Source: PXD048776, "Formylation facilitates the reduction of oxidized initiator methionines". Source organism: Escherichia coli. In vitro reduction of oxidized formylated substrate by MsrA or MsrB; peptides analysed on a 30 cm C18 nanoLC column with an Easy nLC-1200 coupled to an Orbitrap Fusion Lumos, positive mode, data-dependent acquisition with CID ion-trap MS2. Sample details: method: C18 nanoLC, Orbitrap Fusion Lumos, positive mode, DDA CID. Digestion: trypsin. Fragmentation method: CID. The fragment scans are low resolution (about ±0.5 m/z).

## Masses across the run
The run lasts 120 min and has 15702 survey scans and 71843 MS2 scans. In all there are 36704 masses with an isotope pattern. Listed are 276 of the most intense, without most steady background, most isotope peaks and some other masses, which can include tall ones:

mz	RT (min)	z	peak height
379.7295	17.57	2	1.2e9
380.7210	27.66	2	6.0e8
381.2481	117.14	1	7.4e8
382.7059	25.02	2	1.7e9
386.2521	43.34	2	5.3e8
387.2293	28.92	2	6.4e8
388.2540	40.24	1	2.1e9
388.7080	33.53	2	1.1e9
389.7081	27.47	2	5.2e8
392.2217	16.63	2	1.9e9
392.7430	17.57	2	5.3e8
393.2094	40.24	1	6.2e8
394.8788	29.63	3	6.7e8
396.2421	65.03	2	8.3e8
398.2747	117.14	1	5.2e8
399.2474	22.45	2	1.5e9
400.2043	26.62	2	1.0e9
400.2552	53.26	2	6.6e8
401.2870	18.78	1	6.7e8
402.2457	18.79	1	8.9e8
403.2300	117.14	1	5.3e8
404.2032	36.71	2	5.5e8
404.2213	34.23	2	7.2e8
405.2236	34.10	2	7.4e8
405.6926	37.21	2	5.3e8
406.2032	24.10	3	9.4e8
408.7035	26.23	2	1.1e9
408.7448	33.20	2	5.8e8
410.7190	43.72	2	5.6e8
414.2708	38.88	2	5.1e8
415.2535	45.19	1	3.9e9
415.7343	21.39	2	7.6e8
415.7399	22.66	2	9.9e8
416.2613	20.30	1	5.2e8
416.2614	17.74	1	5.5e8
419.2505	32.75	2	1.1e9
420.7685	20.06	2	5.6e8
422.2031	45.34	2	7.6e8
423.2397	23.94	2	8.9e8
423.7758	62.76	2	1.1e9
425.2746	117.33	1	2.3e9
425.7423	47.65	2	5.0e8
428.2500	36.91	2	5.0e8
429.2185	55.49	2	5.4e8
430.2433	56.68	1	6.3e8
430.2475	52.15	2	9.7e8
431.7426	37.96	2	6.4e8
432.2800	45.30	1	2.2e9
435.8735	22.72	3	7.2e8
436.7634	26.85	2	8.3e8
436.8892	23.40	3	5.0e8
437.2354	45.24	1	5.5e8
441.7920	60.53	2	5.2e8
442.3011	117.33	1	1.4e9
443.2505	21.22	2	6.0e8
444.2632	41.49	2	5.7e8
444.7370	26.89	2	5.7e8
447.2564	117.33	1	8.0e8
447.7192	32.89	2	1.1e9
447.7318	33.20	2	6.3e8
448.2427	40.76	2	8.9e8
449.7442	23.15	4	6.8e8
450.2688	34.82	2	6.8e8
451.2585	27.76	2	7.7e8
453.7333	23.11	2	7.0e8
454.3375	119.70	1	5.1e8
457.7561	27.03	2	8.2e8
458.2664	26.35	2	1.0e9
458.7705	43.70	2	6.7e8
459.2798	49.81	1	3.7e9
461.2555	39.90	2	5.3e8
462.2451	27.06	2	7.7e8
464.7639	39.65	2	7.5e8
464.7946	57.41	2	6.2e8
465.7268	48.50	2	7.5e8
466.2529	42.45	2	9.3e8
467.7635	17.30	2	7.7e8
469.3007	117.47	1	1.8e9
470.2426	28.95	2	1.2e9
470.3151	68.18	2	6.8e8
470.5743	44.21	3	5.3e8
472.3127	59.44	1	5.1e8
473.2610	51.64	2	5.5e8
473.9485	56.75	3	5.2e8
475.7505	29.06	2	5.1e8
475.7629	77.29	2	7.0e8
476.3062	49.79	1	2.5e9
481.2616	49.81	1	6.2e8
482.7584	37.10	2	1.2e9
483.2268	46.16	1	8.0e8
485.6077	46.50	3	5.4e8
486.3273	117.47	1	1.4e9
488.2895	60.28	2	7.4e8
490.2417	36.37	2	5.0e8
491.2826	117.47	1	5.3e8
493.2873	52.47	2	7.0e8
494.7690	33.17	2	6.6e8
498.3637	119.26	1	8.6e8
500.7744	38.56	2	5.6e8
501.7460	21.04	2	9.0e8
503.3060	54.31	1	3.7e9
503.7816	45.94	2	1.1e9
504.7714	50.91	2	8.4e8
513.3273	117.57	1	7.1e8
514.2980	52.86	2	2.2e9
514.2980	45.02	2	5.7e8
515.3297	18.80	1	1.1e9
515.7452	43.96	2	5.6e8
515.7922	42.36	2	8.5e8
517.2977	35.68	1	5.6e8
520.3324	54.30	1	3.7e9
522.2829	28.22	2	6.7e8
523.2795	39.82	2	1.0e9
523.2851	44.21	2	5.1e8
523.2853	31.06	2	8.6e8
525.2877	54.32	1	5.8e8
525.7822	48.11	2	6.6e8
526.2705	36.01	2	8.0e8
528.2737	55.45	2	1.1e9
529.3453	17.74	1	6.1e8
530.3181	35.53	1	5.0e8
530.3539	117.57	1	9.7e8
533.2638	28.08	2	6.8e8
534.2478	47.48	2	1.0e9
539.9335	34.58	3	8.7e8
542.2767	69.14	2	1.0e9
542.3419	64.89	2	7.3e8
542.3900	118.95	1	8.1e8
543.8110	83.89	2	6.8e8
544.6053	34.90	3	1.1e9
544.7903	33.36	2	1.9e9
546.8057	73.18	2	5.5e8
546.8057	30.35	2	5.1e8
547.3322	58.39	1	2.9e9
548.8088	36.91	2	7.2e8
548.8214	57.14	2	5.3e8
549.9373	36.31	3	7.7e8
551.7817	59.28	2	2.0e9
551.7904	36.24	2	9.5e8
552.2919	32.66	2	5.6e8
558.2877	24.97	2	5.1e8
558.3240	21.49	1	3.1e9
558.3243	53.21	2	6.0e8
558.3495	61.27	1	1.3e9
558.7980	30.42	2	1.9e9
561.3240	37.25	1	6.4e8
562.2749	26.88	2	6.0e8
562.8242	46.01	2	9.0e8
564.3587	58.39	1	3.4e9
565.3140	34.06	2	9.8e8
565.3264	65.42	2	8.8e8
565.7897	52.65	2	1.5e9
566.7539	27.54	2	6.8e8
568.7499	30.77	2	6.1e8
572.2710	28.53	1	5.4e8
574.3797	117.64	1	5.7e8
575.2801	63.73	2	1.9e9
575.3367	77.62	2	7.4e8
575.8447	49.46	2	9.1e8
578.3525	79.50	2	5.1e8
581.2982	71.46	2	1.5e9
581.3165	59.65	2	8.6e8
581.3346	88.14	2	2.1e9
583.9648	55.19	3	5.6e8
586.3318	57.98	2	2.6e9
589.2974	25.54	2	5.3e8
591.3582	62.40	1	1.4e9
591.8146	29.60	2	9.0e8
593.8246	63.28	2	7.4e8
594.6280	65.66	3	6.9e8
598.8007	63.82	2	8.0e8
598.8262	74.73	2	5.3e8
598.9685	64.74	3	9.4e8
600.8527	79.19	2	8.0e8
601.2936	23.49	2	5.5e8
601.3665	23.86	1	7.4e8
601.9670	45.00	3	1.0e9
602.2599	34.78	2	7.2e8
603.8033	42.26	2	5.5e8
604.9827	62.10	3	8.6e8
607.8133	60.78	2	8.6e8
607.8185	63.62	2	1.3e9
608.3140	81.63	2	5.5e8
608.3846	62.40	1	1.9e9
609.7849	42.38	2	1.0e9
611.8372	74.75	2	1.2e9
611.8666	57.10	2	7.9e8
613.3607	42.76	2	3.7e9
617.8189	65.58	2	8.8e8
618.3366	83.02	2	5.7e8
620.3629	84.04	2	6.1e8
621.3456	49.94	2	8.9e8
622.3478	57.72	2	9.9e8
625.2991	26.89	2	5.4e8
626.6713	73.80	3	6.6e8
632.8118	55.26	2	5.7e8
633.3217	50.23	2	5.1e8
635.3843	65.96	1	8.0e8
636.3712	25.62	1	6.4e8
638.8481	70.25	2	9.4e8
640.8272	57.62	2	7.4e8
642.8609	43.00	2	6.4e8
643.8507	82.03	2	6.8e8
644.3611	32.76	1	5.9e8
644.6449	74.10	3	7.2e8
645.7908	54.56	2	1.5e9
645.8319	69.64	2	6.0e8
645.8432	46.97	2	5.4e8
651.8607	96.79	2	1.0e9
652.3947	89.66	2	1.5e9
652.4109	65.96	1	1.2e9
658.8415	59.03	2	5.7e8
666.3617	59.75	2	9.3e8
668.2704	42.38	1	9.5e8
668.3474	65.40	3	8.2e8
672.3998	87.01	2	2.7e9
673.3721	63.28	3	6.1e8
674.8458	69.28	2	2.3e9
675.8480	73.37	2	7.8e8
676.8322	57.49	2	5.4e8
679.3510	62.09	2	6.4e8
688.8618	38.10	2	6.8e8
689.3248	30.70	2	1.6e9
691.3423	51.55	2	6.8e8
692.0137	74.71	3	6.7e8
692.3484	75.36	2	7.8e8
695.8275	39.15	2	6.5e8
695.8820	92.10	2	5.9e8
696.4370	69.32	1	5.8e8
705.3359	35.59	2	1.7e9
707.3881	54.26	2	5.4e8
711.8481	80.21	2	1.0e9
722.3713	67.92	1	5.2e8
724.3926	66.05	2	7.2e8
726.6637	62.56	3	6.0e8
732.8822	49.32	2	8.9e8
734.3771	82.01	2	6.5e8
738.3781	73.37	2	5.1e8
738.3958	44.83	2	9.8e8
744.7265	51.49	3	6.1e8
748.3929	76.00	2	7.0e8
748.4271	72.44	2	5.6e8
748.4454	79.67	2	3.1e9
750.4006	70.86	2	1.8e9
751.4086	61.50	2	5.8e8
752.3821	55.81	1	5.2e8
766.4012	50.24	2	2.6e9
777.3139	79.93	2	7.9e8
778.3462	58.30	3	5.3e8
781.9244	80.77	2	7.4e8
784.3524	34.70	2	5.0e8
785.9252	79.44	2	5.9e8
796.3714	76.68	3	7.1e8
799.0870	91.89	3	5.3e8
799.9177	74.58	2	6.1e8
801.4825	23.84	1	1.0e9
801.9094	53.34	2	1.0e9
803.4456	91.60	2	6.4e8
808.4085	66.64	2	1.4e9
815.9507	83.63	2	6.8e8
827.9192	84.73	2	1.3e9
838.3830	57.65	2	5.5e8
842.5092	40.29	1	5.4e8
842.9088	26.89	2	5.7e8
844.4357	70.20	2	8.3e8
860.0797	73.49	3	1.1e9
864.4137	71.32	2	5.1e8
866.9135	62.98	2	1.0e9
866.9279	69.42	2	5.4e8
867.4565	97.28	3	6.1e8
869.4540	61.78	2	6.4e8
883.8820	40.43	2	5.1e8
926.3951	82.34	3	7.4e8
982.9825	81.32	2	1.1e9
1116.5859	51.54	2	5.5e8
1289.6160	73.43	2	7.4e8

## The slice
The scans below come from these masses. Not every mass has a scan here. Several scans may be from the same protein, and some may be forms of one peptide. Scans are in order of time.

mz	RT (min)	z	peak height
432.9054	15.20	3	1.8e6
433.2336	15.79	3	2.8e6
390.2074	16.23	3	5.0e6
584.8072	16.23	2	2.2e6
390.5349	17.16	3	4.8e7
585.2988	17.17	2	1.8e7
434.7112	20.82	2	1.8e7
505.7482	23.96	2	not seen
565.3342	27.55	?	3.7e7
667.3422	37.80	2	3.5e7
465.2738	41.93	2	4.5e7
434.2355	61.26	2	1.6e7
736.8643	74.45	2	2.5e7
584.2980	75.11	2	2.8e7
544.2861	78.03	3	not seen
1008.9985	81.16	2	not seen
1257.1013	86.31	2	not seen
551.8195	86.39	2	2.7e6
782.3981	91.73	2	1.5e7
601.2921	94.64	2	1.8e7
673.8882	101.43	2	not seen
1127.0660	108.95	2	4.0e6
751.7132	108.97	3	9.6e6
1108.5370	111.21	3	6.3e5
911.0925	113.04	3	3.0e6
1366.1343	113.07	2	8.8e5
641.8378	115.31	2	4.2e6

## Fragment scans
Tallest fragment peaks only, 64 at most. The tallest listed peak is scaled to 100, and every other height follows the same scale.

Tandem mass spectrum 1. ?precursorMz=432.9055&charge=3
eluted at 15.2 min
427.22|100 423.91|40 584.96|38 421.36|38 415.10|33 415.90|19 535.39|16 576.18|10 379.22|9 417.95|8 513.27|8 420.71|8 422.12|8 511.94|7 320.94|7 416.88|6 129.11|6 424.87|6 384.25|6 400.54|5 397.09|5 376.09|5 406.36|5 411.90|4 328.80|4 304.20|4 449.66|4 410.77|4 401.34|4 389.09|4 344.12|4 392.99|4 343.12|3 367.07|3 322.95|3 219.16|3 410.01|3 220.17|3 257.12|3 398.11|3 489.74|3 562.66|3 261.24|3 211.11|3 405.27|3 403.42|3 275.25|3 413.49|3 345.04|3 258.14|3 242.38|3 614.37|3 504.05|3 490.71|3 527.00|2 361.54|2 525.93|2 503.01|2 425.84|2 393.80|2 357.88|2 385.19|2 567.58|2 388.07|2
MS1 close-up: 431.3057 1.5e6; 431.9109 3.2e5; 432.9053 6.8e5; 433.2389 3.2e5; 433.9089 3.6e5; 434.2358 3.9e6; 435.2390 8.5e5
Potential peptides:
1. KVGVQNGTTHQK (99%)
From: Putative ABC transporter arginine-binding protein 2 (artI, P30859)
Peak identities: [(513.27, "y4"), (535.39, "y10++"), (584.96, "y11++")]

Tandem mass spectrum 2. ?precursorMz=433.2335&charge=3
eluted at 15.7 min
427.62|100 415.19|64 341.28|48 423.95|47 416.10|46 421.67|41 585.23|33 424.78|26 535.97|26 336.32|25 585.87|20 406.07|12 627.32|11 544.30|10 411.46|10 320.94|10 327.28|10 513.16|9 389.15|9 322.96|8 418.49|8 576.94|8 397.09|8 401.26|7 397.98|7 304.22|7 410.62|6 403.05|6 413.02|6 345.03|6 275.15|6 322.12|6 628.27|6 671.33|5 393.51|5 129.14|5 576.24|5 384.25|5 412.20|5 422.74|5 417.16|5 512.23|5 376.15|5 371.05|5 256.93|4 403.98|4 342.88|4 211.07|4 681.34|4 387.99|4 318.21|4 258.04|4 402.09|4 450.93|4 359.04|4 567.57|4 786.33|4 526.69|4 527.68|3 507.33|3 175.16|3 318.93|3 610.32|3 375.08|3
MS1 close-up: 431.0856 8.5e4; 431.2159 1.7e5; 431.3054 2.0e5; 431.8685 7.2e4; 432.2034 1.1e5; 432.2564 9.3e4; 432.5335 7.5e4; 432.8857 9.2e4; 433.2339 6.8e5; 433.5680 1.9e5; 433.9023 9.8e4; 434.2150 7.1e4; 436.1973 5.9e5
Potential peptides:
1. KVGVQN[Deamidated]GTTHQK (98%)
From: Putative ABC transporter arginine-binding protein 2 (artI, P30859)
Peak identities: [(275.15, "y2"), (327.28, "y6-H2O++"), (336.32, "y6++"), (412.20, "y3"), (427.62, "precursor-H2O+++"), (507.33, "y9++"), (513.16, "y4"), (535.97, "y10++"), (585.23, "y11++"), (627.32, "b6"), (628.27, "b6 isotope"), (671.33, "y6"), (786.33, "y7")]

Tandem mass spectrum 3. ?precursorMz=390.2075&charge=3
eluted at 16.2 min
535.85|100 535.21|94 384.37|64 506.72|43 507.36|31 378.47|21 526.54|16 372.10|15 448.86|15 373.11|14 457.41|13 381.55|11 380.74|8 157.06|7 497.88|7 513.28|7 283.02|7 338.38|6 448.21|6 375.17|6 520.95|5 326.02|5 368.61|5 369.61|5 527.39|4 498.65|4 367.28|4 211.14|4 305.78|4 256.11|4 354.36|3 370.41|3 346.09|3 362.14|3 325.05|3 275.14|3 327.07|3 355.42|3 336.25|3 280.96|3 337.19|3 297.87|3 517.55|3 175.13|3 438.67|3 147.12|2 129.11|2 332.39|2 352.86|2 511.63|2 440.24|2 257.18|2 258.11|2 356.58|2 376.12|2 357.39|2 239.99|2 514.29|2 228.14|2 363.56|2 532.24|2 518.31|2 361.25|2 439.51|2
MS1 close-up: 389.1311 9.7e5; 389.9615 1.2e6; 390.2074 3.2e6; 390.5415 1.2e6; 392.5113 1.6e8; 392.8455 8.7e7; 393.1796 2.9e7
Potential peptides:
1. VGVQNGTTHQK (99%)
From: Putative ABC transporter arginine-binding protein 2 (artI, P30859)
Peak identities: [(147.12, "y1"), (157.06, "b2"), (256.11, "b3"), (275.14, "y2"), (457.41, "y8++"), (506.72, "y9++"), (513.28, "y4"), (514.29, "y4 isotope"), (526.54, "y10-H2O++"), (535.21, "y10++")]

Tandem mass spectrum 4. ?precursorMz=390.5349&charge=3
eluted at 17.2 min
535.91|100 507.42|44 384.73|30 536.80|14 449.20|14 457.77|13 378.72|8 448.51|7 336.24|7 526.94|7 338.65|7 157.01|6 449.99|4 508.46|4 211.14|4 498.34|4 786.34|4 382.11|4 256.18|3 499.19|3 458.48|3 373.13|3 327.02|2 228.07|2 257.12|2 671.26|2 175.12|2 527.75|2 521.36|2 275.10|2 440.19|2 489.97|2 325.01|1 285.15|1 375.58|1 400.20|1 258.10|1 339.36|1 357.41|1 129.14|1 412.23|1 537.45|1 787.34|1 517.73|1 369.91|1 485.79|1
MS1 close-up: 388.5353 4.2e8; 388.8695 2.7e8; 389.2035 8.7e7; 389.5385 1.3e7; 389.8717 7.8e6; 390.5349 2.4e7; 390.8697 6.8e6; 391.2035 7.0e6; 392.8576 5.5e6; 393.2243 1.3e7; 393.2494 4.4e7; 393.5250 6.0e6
Compared with scan 3, the neutral mass is about 0.98 Da heavier. Recurring here: scan 3's b2, b3 and y8++.
Potential peptides:
1. VGVQN[Deamidated]GTTHQK (98%)
From: Putative ABC transporter arginine-binding protein 2 (artI, P30859)
Peak identities: [(157.01, "b2"), (228.07, "a3"), (256.18, "b3"), (336.24, "y6++"), (338.65, "y9+++"), (449.20, "y8-NH3++ or y8-H2O++"), (457.77, "y8++"), (498.34, "y9-H2O++"), (507.42, "y9++"), (535.91, "y10++"), (671.26, "y6"), (786.34, "y7"), (787.34, "y7 isotope")]

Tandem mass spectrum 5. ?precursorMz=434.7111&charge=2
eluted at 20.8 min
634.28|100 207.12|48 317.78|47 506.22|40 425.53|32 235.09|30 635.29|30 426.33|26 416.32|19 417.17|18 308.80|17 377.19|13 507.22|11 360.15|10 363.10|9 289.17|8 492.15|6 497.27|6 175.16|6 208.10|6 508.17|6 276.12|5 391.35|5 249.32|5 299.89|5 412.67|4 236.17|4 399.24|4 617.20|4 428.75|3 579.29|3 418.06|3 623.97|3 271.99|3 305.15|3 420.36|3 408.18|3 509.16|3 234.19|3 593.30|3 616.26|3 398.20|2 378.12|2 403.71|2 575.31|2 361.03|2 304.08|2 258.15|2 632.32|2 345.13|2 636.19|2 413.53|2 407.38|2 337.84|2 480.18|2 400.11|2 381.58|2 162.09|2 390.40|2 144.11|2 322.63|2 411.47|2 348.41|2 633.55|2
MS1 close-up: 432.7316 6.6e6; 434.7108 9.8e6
Potential peptides:
1. SFQETTR (99%)
From: DNA-directed RNA polymerase subunit beta' (rpoC, P0A8T8)
Peak identities: [(175.16, "y1"), (207.12, "a2"), (235.09, "b2"), (258.15, "y2-H2O"), (276.12, "y2"), (308.80, "y5-H2O++"), (317.78, "y5++"), (360.15, "y3-NH3"), (361.03, "y3-NH3 isotope"), (363.10, "b3"), (377.19, "y3"), (378.12, "y3 isotope"), (425.53, "precursor-H2O++"), (492.15, "b4"), (506.22, "y4"), (507.22, "y4 isotope"), (575.31, "b5-H2O"), (593.30, "b5"), (616.26, "y5-H2O"), (634.28, "y5"), (635.29, "y5 isotope")]

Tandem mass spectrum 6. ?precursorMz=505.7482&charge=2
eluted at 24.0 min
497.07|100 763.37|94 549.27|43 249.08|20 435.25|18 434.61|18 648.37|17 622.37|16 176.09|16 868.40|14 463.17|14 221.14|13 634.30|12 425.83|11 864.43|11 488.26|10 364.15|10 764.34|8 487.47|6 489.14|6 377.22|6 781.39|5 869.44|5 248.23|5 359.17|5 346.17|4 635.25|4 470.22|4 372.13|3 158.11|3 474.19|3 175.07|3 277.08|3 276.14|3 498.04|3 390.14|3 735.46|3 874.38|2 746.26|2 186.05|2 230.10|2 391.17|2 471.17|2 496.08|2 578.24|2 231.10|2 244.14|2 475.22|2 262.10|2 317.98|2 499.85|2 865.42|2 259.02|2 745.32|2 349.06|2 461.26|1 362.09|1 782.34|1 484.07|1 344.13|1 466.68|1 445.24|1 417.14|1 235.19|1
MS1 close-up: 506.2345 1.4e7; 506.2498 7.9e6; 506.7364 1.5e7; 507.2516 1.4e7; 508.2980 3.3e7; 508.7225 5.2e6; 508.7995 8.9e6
Relative to scan 5, the neutral mass is about 142.07 Da heavier. Shared peaks include that scan's y1 and y2. Shifted by that mass: scan 5's b5 to 735.46 (b7 here).
Potential peptides:
1. AASFQETTR (99%)
From: DNA-directed RNA polymerase subunit beta' (rpoC, P0A8T8)
Peak identities: [(158.11, "y1-NH3"), (175.07, "y1"), (230.10, "b3"), (276.14, "y2"), (425.83, "y7-H2O++"), (434.61, "y7++"), (470.22, "y8++"), (488.26, "b5-NH3 or y4-H2O"), (497.07, "precursor-H2O++"), (634.30, "y5 or b6"), (735.46, "b7"), (763.37, "y6-H2O"), (781.39, "y6"), (782.34, "y6 isotope"), (868.40, "y7"), (869.44, "y7 isotope")]

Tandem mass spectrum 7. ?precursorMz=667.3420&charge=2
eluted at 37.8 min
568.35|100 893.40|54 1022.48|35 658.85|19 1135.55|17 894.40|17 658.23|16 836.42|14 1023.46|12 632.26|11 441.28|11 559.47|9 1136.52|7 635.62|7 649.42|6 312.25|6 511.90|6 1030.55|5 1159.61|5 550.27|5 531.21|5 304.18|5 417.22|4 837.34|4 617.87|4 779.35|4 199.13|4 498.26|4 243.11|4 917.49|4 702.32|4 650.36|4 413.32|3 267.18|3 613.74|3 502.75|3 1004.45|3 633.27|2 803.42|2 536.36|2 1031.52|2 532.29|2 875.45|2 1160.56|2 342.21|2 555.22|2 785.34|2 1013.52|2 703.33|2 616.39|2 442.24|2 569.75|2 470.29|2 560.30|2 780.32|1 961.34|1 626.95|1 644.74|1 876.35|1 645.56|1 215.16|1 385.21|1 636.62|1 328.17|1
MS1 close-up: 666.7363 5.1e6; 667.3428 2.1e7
Potential peptides:
1. VVIEGGM[Oxidation]TNLER (99%)
From: DNA-directed RNA polymerase subunit beta' (rpoC, P0A8T8)
Peak identities: [(199.13, "b2"), (304.18, "y2"), (312.25, "b3"), (413.32, "a4"), (417.22, "y3"), (441.28, "b4"), (442.24, "b4 isotope"), (498.26, "b5"), (502.75, "y9-H2O++"), (511.90, "y9++"), (531.21, "y4"), (559.47, "y10-H2O++"), (568.35, "y10++"), (617.87, "y11++"), (632.26, "y5"), (633.27, "y5 isotope"), (658.23, "precursor-H2O++"), (702.32, "b7"), (703.33, "b7 isotope"), (779.35, "y6"), (780.32, "y6 isotope"), (803.42, "b8"), (836.42, "y7"), (837.34, "y7 isotope"), (875.45, "y8-H2O"), (893.40, "y8"), (894.40, "y8 isotope"), (917.49, "b9"), (1004.45, "y9-H2O"), (1022.48, "y9"), (1023.46, "y9 isotope"), (1030.55, "b10"), (1031.52, "b10 isotope"), (1135.55, "y10"), (1136.52, "y10 isotope"), (1159.61, "b11"), (1160.56, "b11 isotope")]

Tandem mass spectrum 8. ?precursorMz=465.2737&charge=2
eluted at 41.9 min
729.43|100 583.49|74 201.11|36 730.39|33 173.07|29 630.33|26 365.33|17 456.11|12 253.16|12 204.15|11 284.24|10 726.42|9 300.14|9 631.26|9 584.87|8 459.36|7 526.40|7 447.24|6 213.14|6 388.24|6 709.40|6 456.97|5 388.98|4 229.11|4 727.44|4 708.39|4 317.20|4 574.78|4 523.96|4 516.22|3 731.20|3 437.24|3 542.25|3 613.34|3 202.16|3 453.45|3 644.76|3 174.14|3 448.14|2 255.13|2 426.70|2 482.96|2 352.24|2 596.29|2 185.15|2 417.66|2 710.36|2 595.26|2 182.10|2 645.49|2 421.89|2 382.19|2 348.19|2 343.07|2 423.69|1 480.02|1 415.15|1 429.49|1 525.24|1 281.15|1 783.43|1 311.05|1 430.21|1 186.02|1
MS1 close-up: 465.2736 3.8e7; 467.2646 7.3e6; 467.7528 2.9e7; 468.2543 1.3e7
Potential peptides:
1. SIVNQALGK (99%)
From: DNA-directed RNA polymerase subunit beta' (rpoC, P0A8T8)
Peak identities: [(173.07, "a2"), (201.11, "b2"), (204.15, "y2"), (300.14, "b3"), (317.20, "y3"), (365.33, "y7++"), (388.24, "y4"), (456.11, "precursor-H2O++"), (516.22, "y5"), (542.25, "b5"), (596.29, "b6-NH3"), (630.33, "y6"), (631.26, "y6 isotope"), (708.39, "b7-H2O"), (709.40, "b7-NH3"), (710.36, "b7-NH3 isotope"), (726.42, "b7"), (727.44, "b7 isotope"), (729.43, "y7"), (730.39, "y7 isotope")]

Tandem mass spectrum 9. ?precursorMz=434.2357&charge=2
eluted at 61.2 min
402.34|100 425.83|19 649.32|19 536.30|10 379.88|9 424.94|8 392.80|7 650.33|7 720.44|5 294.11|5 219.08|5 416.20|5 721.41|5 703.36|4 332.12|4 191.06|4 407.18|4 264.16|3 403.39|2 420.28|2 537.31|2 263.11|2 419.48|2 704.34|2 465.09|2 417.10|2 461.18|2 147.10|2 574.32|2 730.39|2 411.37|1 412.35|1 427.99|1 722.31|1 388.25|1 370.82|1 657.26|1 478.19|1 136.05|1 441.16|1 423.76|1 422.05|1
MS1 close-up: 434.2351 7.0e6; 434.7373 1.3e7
Potential peptides:
1. M[Oxidation]ALELFK (99%)
From: DNA-directed RNA polymerase subunit beta' (rpoC, P0A8T8)
Peak identities: [(147.10, "y1"), (191.06, "a2"), (219.08, "b2"), (294.11, "y2"), (332.12, "b3"), (407.18, "y3"), (424.94, "precursor-H2O++"), (461.18, "b4"), (536.30, "y4"), (537.31, "y4 isotope"), (574.32, "b5"), (649.32, "y5"), (650.33, "y5 isotope"), (720.44, "y6")]

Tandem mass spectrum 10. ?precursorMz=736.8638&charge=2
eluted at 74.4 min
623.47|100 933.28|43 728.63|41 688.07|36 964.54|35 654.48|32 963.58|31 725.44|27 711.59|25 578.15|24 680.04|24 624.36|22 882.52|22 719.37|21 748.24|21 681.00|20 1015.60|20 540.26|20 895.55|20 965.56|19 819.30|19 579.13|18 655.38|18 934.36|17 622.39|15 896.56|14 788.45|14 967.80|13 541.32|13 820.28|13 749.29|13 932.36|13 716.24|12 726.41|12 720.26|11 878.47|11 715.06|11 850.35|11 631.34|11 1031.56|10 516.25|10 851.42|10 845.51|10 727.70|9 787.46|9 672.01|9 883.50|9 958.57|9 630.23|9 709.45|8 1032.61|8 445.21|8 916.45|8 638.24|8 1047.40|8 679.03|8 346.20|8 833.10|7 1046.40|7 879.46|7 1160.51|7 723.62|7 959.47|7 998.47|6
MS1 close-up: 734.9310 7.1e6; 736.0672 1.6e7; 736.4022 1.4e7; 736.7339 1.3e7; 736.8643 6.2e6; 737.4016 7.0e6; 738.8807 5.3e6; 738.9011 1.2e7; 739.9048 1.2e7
Potential peptides:
1. LAELLNAGLGGSDNE (75%)
2. something else (25%)
From: DNA-directed RNA polymerase subunit beta' (rpoC, P0A8T8), if the peptide is right
Peak identities: [(540.26, "b5"), (578.15, "y6"), (654.48, "b6"), (655.38, "b6 isotope"), (725.44, "b7"), (726.41, "b7 isotope"), (727.70, "precursor-H2O++"), (728.63, "precursor-NH3++"), (748.24, "y8"), (749.29, "y8 isotope"), (819.30, "y9"), (820.28, "y9 isotope"), (878.47, "b9-NH3"), (879.46, "b9-NH3 isotope"), (895.55, "b9"), (896.56, "b9 isotope"), (933.28, "y10"), (934.36, "y10 isotope"), (1046.40, "y11")]

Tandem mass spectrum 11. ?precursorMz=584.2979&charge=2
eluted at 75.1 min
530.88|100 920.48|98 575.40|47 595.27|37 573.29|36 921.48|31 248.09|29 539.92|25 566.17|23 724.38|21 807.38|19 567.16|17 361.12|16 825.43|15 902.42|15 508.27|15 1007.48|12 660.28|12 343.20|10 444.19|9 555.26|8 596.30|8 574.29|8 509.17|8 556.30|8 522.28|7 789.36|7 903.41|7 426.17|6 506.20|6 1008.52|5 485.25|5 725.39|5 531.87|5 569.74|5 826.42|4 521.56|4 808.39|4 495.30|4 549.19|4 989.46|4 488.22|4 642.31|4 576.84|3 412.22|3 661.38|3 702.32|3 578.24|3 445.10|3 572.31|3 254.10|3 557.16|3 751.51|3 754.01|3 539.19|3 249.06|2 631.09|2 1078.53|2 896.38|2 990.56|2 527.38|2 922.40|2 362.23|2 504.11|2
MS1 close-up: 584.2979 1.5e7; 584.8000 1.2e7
Potential peptides:
1. ASLATESFISAA (99%)
From: DNA-directed RNA polymerase subunit beta' (rpoC, P0A8T8)
Peak identities: [(248.09, "y3"), (254.10, "b3-H2O"), (343.20, "b4"), (361.12, "y4"), (362.23, "y4 isotope"), (426.17, "b5-H2O"), (444.19, "b5"), (445.10, "b5 isotope"), (508.27, "y5"), (555.26, "b6-H2O"), (573.29, "b6"), (574.29, "b6 isotope"), (575.40, "precursor-H2O++"), (595.27, "y6"), (596.30, "y6 isotope"), (642.31, "b7-H2O"), (660.28, "b7"), (661.38, "b7 isotope"), (724.38, "y7"), (725.39, "y7 isotope"), (789.36, "b8-H2O"), (807.38, "b8"), (808.39, "b8 isotope"), (825.43, "y8"), (826.42, "y8 isotope"), (896.38, "y9"), (902.42, "b9-H2O"), (903.41, "b9-H2O isotope"), (920.48, "b9"), (921.48, "b9 isotope"), (989.46, "b10-H2O"), (990.56, "b10-H2O isotope"), (1007.48, "b10"), (1008.52, "b10 isotope")]

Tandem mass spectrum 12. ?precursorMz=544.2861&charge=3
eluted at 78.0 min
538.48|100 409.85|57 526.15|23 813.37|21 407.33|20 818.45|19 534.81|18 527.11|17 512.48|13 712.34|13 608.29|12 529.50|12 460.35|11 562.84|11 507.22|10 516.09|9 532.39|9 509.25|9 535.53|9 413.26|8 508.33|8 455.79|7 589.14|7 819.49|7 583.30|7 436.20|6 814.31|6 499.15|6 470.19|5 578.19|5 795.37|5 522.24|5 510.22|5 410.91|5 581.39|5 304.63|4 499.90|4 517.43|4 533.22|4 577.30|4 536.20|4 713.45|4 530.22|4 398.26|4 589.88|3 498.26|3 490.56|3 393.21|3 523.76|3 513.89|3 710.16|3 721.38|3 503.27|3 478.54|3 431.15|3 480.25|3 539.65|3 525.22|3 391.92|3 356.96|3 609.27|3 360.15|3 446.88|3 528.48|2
Potential peptides:
1. PDGSIIETPITANFR (99%)
From: DNA-directed RNA polymerase subunit beta' (rpoC, P0A8T8)
Peak identities: [(407.33, "b8++"), (409.85, "y7++"), (436.20, "y3"), (460.35, "y8++"), (470.19, "b5"), (507.22, "y4"), (512.48, "b10++"), (538.48, "precursor-H2O+++"), (562.84, "b11++"), (583.30, "b6"), (608.29, "y5"), (609.27, "y5 isotope"), (712.34, "b7"), (713.45, "b7 isotope"), (721.38, "y6"), (813.37, "b8"), (814.31, "b8 isotope"), (818.45, "y7"), (819.49, "y7 isotope")]

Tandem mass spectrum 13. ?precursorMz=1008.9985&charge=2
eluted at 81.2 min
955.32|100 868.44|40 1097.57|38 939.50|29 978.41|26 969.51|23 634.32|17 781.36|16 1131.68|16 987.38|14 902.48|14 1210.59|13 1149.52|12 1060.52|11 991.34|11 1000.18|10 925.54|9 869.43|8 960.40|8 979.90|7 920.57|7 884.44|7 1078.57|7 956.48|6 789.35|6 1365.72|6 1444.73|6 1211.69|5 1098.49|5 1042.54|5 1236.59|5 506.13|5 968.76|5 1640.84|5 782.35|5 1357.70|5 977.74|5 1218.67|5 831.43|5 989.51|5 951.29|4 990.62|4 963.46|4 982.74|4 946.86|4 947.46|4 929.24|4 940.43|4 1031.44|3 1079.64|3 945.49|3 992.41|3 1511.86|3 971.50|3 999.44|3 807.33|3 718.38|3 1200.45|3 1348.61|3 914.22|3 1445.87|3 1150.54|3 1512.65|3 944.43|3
Compared with scan 11, this peptide measures about 849.40 Da heavier. Shared peaks include scan 11's b8 and b9. Moved by the same mass: that scan's y3 to 1097.57 (y10 here), y4 to 1210.59 (y11 here), y5 to 1357.70 (y12 here), y6 to 1444.73 (y13 here).
Potential peptides:
1. ASLATESFISAASFQETTR (99%)
From: DNA-directed RNA polymerase subunit beta' (rpoC, P0A8T8)
Peak identities: [(634.32, "y5"), (781.36, "y6"), (782.35, "y6 isotope"), (789.35, "b8-H2O"), (807.33, "b8"), (868.44, "y7"), (869.43, "y7 isotope"), (902.48, "b9-H2O"), (920.57, "b9"), (939.50, "y8"), (940.43, "y8 isotope"), (989.51, "b10-H2O"), (1000.18, "precursor-H2O++"), (1060.52, "b11-H2O"), (1078.57, "b11"), (1097.57, "y10"), (1098.49, "y10 isotope"), (1131.68, "b12-H2O"), (1149.52, "b12"), (1150.54, "b12 isotope"), (1210.59, "y11"), (1211.69, "y11 isotope"), (1218.67, "b13-H2O"), (1236.59, "b13"), (1357.70, "y12"), (1365.72, "b14-H2O"), (1444.73, "y13"), (1445.87, "y13 isotope"), (1511.86, "b15"), (1640.84, "b16")]

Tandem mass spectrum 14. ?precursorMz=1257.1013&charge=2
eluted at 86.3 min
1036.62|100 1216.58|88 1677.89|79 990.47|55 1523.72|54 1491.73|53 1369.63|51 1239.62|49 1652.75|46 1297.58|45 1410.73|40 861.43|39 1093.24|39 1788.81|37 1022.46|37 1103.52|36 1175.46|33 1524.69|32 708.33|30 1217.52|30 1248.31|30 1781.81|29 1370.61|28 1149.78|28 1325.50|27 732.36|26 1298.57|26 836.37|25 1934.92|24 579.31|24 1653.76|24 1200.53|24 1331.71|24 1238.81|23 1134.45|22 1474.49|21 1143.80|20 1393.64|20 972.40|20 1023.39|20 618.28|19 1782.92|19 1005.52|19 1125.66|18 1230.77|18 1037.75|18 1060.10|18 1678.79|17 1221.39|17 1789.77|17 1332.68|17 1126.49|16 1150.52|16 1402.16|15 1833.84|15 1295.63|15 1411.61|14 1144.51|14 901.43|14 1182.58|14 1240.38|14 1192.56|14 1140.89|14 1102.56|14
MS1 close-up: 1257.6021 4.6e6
Potential peptides:
1. NTLLHEQWC[Carbamidomethyl]DLLEENSVDAVK (99%)
From: DNA-directed RNA polymerase subunit beta' (rpoC, P0A8T8)
Peak identities: [(579.31, "b5"), (618.28, "y6"), (708.33, "b6"), (732.36, "y7"), (836.37, "b7"), (861.43, "y8"), (972.40, "y9-H2O"), (990.47, "y9"), (1005.52, "b8-NH3"), (1022.46, "b8"), (1023.39, "b8 isotope"), (1036.62, "y17++"), (1093.24, "y18++"), (1103.52, "y10"), (1149.78, "y19++"), (1182.58, "b9"), (1200.53, "y20++"), (1216.58, "y11"), (1217.52, "y11 isotope"), (1248.31, "precursor-H2O++"), (1297.58, "b10"), (1298.57, "b10 isotope"), (1331.71, "y12"), (1332.68, "y12 isotope"), (1393.64, "b11-NH3"), (1410.73, "b11"), (1411.61, "b11 isotope"), (1491.73, "y13"), (1523.72, "b12"), (1524.69, "b12 isotope"), (1652.75, "b13"), (1653.76, "b13 isotope"), (1677.89, "y14"), (1678.79, "y14 isotope"), (1781.81, "b14"), (1782.92, "b14 isotope"), (1788.81, "y15-NH3"), (1789.77, "y15-NH3 isotope"), (1934.92, "y16")]

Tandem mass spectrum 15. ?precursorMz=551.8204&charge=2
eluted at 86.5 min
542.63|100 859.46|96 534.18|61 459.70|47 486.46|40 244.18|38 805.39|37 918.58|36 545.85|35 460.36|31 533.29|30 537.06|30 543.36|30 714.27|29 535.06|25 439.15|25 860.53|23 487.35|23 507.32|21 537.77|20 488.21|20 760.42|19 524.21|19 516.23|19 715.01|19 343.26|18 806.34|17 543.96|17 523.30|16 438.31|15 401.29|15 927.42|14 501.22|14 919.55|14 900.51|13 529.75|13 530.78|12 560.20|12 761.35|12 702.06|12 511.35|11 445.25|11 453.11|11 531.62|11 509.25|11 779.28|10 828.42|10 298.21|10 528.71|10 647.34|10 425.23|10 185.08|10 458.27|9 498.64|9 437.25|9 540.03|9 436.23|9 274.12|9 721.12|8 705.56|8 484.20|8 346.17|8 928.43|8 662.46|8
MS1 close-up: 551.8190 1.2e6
Potential peptides:
1. AILWM[Dioxidation]IVPK (70%)
2. AILW[Dioxidation]MIVPK (20%)
Too few site-determining ions to place the modification firmly.
From: DNA-directed RNA polymerase subunit beta' (rpoC, P0A8T8)
Peak identities, assuming the first: [(185.08, "b2"), (244.18, "y2"), (298.21, "b3"), (343.26, "y3"), (459.70, "y7++"), (542.63, "precursor-H2O++"), (647.34, "b5"), (760.42, "b6"), (761.35, "b6 isotope"), (805.39, "y6"), (806.34, "y6 isotope"), (859.46, "b7"), (860.53, "b7 isotope"), (918.58, "y7"), (919.55, "y7 isotope")]

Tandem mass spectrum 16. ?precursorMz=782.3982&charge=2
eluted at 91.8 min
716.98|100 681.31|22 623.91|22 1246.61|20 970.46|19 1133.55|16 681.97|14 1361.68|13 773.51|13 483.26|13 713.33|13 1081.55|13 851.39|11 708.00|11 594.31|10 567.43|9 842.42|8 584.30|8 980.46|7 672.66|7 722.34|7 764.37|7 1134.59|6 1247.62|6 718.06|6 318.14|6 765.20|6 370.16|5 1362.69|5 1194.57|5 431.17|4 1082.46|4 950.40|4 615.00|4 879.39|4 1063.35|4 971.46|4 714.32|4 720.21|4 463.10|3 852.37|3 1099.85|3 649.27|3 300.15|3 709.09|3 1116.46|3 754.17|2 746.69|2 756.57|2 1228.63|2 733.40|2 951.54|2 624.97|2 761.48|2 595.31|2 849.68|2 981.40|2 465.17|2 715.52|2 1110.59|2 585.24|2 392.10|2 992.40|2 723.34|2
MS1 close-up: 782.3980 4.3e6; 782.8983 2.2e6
Potential peptides:
1. QQILTEEQYLDAL (99%)
From: DNA-directed RNA polymerase subunit beta' (rpoC, P0A8T8)
Peak identities: [(300.15, "y3-H2O"), (318.14, "y3"), (370.16, "b3"), (431.17, "y4"), (465.17, "b4-H2O"), (483.26, "b4"), (567.43, "b5-NH3"), (584.30, "b5"), (585.24, "b5 isotope"), (594.31, "y5"), (595.31, "y5 isotope"), (713.33, "b6"), (714.32, "b6 isotope"), (722.34, "y6"), (723.34, "y6 isotope"), (773.51, "precursor-H2O++"), (842.42, "b7"), (851.39, "y7"), (852.37, "y7 isotope"), (970.46, "b8"), (971.46, "b8 isotope"), (980.46, "y8"), (981.40, "y8 isotope"), (1081.55, "y9"), (1082.46, "y9 isotope"), (1116.46, "b9-NH3"), (1133.55, "b9"), (1134.59, "b9 isotope"), (1194.57, "y10"), (1228.63, "b10-H2O"), (1246.61, "b10"), (1247.62, "b10 isotope"), (1361.68, "b11"), (1362.69, "b11 isotope")]

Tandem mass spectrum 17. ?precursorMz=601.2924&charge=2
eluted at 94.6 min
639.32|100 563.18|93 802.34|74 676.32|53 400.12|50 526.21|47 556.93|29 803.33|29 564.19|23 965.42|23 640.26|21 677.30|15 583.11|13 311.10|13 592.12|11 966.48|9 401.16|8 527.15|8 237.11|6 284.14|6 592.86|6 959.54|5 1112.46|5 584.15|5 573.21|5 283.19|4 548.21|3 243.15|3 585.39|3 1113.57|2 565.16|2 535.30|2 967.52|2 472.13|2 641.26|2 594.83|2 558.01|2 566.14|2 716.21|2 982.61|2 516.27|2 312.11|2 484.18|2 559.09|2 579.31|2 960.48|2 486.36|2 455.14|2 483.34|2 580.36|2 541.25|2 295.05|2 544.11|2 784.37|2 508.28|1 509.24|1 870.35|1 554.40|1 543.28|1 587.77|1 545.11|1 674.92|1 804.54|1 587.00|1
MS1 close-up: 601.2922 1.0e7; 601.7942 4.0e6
Potential peptides:
1. LEPGELYYFA (99%)
From: 3-hydroxyacyl-[acyl-carrier-protein] dehydratase FabZ (fabZ, P0A6Q8)
Peak identities: [(237.11, "y2"), (243.15, "b2"), (400.12, "y3"), (401.16, "y3 isotope"), (526.21, "b5"), (527.15, "b5 isotope"), (563.18, "y4"), (564.19, "y4 isotope"), (592.12, "precursor-H2O++"), (639.32, "b6"), (640.26, "b6 isotope"), (676.32, "y5"), (677.30, "y5 isotope"), (802.34, "b7"), (803.33, "b7 isotope"), (959.54, "y8"), (960.48, "y8 isotope"), (965.42, "b8"), (966.48, "b8 isotope"), (1112.46, "b9"), (1113.57, "b9 isotope")]

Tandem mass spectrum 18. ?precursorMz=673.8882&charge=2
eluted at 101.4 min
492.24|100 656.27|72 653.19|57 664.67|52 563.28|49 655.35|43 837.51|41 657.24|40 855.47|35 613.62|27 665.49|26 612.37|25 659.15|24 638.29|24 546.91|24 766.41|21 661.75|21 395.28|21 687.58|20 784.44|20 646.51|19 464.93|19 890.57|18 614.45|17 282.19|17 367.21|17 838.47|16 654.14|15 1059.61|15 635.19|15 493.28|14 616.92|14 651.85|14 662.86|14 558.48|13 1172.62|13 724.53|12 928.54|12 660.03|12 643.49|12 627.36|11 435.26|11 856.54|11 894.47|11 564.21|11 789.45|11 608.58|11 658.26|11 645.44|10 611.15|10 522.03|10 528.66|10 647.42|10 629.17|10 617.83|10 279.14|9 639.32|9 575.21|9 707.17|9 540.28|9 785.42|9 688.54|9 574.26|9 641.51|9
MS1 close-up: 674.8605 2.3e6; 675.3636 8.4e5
Potential peptides:
1. TELLTLLAGM[Oxidation]LR (99%)
From: Valine--pyruvate aminotransferase (avtA, P09053)
Peak identities: [(395.28, "y7++"), (435.26, "y3"), (492.24, "y4"), (493.28, "y4 isotope"), (540.28, "b5-H2O"), (563.28, "y5"), (564.21, "y5 isotope"), (664.67, "precursor-H2O++"), (766.41, "b7-H2O"), (784.44, "b7"), (785.42, "b7 isotope"), (789.45, "y7"), (837.51, "b8-H2O"), (838.47, "b8-H2O isotope"), (855.47, "b8"), (856.54, "b8 isotope"), (890.57, "y8"), (894.47, "b9-H2O"), (1059.61, "b10"), (1172.62, "b11")]

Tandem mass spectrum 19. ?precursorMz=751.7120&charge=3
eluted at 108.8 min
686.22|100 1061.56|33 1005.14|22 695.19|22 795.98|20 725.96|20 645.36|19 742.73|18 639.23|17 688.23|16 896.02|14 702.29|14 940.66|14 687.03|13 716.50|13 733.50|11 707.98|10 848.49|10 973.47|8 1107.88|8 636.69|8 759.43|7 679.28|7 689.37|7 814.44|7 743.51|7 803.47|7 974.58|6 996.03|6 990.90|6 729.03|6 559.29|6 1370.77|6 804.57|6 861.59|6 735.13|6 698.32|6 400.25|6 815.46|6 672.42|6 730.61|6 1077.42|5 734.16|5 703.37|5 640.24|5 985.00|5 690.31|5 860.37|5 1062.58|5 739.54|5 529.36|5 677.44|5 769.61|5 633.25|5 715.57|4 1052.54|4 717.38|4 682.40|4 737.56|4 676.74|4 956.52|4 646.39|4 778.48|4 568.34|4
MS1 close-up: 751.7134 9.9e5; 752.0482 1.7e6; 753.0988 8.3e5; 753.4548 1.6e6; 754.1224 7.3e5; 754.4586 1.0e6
Potential peptides:
1. AAGEAPAAPQVTAEDASASLAELL (90%)
From: DNA-directed RNA polymerase subunit beta' (rpoC, P0A8T8)
Peak identities: [(400.25, "b5"), (639.23, "b8"), (640.24, "b8 isotope"), (645.36, "y6"), (646.39, "y6 isotope"), (698.32, "y7-H2O"), (716.50, "y7"), (717.38, "y7 isotope"), (725.96, "b16++"), (795.98, "b18-H2O++"), (803.47, "y8"), (848.49, "b19++"), (896.02, "b20-H2O++"), (940.66, "b21++"), (1005.14, "b22++"), (1061.56, "b23++")]

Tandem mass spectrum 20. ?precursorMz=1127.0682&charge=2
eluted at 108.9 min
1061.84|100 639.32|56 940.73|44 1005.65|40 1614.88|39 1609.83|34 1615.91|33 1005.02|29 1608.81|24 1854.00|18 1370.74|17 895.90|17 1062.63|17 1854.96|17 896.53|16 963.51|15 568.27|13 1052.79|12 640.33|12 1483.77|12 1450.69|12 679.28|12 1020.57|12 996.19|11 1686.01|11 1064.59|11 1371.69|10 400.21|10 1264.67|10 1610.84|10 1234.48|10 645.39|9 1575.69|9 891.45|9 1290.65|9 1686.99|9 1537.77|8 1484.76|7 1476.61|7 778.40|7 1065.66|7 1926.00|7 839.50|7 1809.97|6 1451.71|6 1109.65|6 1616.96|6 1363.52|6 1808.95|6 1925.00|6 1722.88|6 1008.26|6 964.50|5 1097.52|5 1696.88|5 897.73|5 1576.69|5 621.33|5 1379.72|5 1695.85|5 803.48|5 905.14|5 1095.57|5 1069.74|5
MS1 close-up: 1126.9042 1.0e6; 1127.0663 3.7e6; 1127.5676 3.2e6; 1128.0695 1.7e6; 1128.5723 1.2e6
Same neutral mass as scan 19, at another charge and at about the same time. Shared peaks include scan 19's b5, b8, y6 and y8.
Potential peptides:
1. AAGEAPAAPQVTAEDASASLAELL (99%)
From: DNA-directed RNA polymerase subunit beta' (rpoC, P0A8T8)
Peak identities: [(400.21, "b5"), (568.27, "b7"), (621.33, "b8-H2O"), (639.32, "b8"), (640.33, "b8 isotope"), (645.39, "y6"), (803.48, "y8"), (963.51, "b11"), (964.50, "b11 isotope"), (1064.59, "b12"), (1065.66, "b12 isotope"), (1264.67, "b14"), (1290.65, "y13"), (1379.72, "b15"), (1450.69, "b16"), (1451.71, "b16 isotope"), (1537.77, "b17"), (1608.81, "b18"), (1614.88, "y16"), (1615.91, "y16 isotope"), (1686.01, "y17"), (1686.99, "y17 isotope"), (1695.85, "b19"), (1696.88, "b19 isotope"), (1808.95, "b20"), (1809.97, "b20 isotope"), (1854.00, "y19"), (1854.96, "y19 isotope"), (1925.00, "y20"), (1926.00, "y20 isotope")]

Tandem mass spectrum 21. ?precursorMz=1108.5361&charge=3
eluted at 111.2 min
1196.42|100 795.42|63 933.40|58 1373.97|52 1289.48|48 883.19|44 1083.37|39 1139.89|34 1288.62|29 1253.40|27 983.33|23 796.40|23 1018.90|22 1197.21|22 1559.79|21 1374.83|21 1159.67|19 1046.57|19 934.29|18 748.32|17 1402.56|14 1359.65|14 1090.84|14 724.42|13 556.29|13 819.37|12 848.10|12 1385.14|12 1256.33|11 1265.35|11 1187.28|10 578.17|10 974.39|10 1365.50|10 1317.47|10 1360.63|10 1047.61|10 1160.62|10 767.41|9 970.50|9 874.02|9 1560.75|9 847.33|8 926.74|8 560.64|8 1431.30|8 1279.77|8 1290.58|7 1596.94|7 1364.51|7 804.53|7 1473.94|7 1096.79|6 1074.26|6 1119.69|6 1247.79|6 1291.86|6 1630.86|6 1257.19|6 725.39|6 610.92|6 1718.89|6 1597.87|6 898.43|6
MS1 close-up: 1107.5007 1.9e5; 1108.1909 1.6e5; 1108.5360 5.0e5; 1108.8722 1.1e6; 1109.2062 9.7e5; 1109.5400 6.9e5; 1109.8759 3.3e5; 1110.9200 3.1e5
Potential peptides:
1. RAAGEAPAAPQVTAEDASASLAELLNAGLGGSDNE (99%)
From: DNA-directed RNA polymerase subunit beta' (rpoC, P0A8T8)
Peak identities: [(556.29, "b6"), (560.64, "b12++"), (578.17, "y6"), (610.92, "b13++"), (724.42, "b8"), (725.39, "b8 isotope"), (748.32, "y8"), (767.41, "a9"), (795.42, "b9"), (796.40, "b9 isotope"), (819.37, "y9"), (847.33, "b18++"), (874.02, "b19-H2O++"), (883.19, "b19++"), (926.74, "b20++"), (933.40, "y10"), (934.29, "y10 isotope"), (983.33, "b21++"), (1018.90, "b22++"), (1046.57, "y11"), (1047.61, "y11 isotope"), (1074.26, "b23-H2O++"), (1083.37, "b23++"), (1119.69, "b12"), (1139.89, "b24++"), (1159.67, "y12"), (1160.62, "y12 isotope"), (1187.28, "b25-H2O++"), (1196.42, "b25++"), (1253.40, "b26++"), (1279.77, "b27-H2O++"), (1288.62, "y13"), (1317.47, "b28++"), (1359.65, "y14"), (1360.63, "y14 isotope"), (1373.97, "b29++"), (1402.56, "b30++"), (1559.79, "y16"), (1560.75, "y16 isotope"), (1630.86, "y17")]

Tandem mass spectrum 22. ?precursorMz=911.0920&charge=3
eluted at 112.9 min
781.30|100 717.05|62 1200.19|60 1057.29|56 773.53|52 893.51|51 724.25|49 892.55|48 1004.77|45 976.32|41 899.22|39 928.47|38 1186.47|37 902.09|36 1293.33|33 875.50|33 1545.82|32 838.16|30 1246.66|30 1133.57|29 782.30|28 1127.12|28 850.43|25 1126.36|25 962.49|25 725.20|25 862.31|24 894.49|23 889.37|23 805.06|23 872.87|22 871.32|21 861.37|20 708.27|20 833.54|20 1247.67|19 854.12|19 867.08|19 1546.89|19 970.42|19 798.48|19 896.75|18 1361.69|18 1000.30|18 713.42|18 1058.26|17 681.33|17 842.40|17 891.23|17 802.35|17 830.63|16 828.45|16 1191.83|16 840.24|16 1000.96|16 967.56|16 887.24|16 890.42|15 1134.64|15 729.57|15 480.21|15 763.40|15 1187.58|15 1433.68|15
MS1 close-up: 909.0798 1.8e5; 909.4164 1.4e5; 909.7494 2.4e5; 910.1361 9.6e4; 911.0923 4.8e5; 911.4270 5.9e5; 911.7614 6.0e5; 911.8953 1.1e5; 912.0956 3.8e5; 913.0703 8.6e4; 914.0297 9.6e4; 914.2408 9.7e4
Compared with scan 16, this peptide measures about 1167.47 Da heavier. Recurring here: that scan's b6, b7, b8, b9, b10 and b11.
Potential peptides:
1. QQILTEEQYLDALEEFGDEFDAK (99%)
From: DNA-directed RNA polymerase subunit beta' (rpoC, P0A8T8)
Peak identities: [(480.21, "y4"), (681.33, "b11++"), (713.42, "b6"), (717.05, "b12++"), (724.25, "y6"), (725.20, "y6 isotope"), (773.53, "b13++"), (781.30, "y7"), (782.30, "y7 isotope"), (838.16, "b14++"), (842.40, "b7"), (893.51, "b15-H2O++"), (928.47, "y8"), (970.42, "b8"), (976.32, "b16++"), (1000.96, "y17-H2O++"), (1004.77, "b17++"), (1057.29, "y9"), (1058.26, "y9 isotope"), (1133.57, "b9"), (1134.64, "b9 isotope"), (1186.47, "y10"), (1187.58, "y10 isotope"), (1200.19, "b20++"), (1246.66, "b10"), (1247.67, "b10 isotope"), (1293.33, "b22++"), (1361.69, "b11"), (1545.82, "b13"), (1546.89, "b13 isotope")]

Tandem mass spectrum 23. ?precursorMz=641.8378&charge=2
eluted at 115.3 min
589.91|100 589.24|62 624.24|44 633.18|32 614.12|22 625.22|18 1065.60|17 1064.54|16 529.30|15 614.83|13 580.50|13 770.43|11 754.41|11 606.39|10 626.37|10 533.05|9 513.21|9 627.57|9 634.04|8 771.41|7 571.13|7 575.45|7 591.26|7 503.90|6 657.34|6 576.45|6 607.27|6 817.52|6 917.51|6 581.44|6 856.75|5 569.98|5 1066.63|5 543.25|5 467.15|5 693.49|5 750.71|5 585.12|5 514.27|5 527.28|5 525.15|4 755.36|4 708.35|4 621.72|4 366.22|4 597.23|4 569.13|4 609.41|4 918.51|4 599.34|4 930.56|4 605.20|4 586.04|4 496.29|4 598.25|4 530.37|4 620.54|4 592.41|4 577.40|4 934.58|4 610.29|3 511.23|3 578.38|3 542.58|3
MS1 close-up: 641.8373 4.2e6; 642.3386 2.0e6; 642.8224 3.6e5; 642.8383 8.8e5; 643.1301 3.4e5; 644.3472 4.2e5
Potential peptides:
1. EGLNVLQYFIS (99%)
From: DNA-directed RNA polymerase subunit beta' (rpoC, P0A8T8)
Peak identities: [(366.22, "y3"), (496.29, "b5-NH3"), (511.23, "y4-H2O"), (513.21, "b5"), (529.30, "y4"), (530.37, "y4 isotope"), (609.41, "b6-NH3"), (626.37, "b6"), (633.18, "precursor-H2O++"), (657.34, "y5"), (754.41, "b7"), (755.36, "b7 isotope"), (770.43, "y6"), (917.51, "b8"), (918.51, "b8 isotope"), (1064.54, "b9")]

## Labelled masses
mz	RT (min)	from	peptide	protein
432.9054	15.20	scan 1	KVGVQNGTTHQK	artI
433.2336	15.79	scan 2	KVGVQN[Deamidated]GTTHQK	artI
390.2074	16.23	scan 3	VGVQNGTTHQK	artI
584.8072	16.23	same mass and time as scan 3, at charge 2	VGVQNGTTHQK	artI
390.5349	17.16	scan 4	VGVQN[Deamidated]GTTHQK	artI
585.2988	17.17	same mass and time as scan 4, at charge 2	VGVQN[Deamidated]GTTHQK	artI
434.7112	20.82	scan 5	SFQETTR	rpoC
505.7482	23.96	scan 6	AASFQETTR	rpoC
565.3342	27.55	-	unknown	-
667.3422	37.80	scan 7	VVIEGGM[Oxidation]TNLER	rpoC
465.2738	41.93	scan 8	SIVNQALGK	rpoC
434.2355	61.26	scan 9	M[Oxidation]ALELFK	rpoC
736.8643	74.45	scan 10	LAELLNAGLGGSDNE (uncertain)	rpoC, if the peptide is right
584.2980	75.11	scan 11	ASLATESFISAA	rpoC
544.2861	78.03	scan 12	PDGSIIETPITANFR	rpoC
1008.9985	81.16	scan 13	ASLATESFISAASFQETTR	rpoC
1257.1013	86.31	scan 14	NTLLHEQWC[Carbamidomethyl]DLLEENSVDAVK	rpoC
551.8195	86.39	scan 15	AILWM[Dioxidation]IVPK (site uncertain)	rpoC
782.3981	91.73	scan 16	QQILTEEQYLDAL	rpoC
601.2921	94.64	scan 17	LEPGELYYFA	fabZ
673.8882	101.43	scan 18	TELLTLLAGM[Oxidation]LR	avtA
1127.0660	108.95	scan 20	AAGEAPAAPQVTAEDASASLAELL	rpoC
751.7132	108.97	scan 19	AAGEAPAAPQVTAEDASASLAELL	rpoC
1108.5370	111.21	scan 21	RAAGEAPAAPQVTAEDASASLAELLNAGLGGSDNE	rpoC
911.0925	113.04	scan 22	QQILTEEQYLDALEEFGDEFDAK	rpoC
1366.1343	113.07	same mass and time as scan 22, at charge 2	QQILTEEQYLDALEEFGDEFDAK	rpoC
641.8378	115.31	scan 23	EGLNVLQYFIS	rpoC

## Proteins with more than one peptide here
- Scans 1, 2, 3 and 4: 2 peptides of Putative ABC transporter arginine-binding protein 2 (artI, P30859). These scans cover residues 128-139 of its 243 residues.
- Scans 5, 6, 7, 8, 9, 11, 12, 13, 14, 15, 16, 19, 20, 21, 22 and 23: 15 peptides of DNA-directed RNA polymerase subunit beta' (rpoC, P0A8T8). These scans cover residues 145-179, 372-378, 577-585, 590-598, 750-775, 861-881, 1312-1330 and 1373-1407 of its 1407 residues. Scan 10 may belong here too.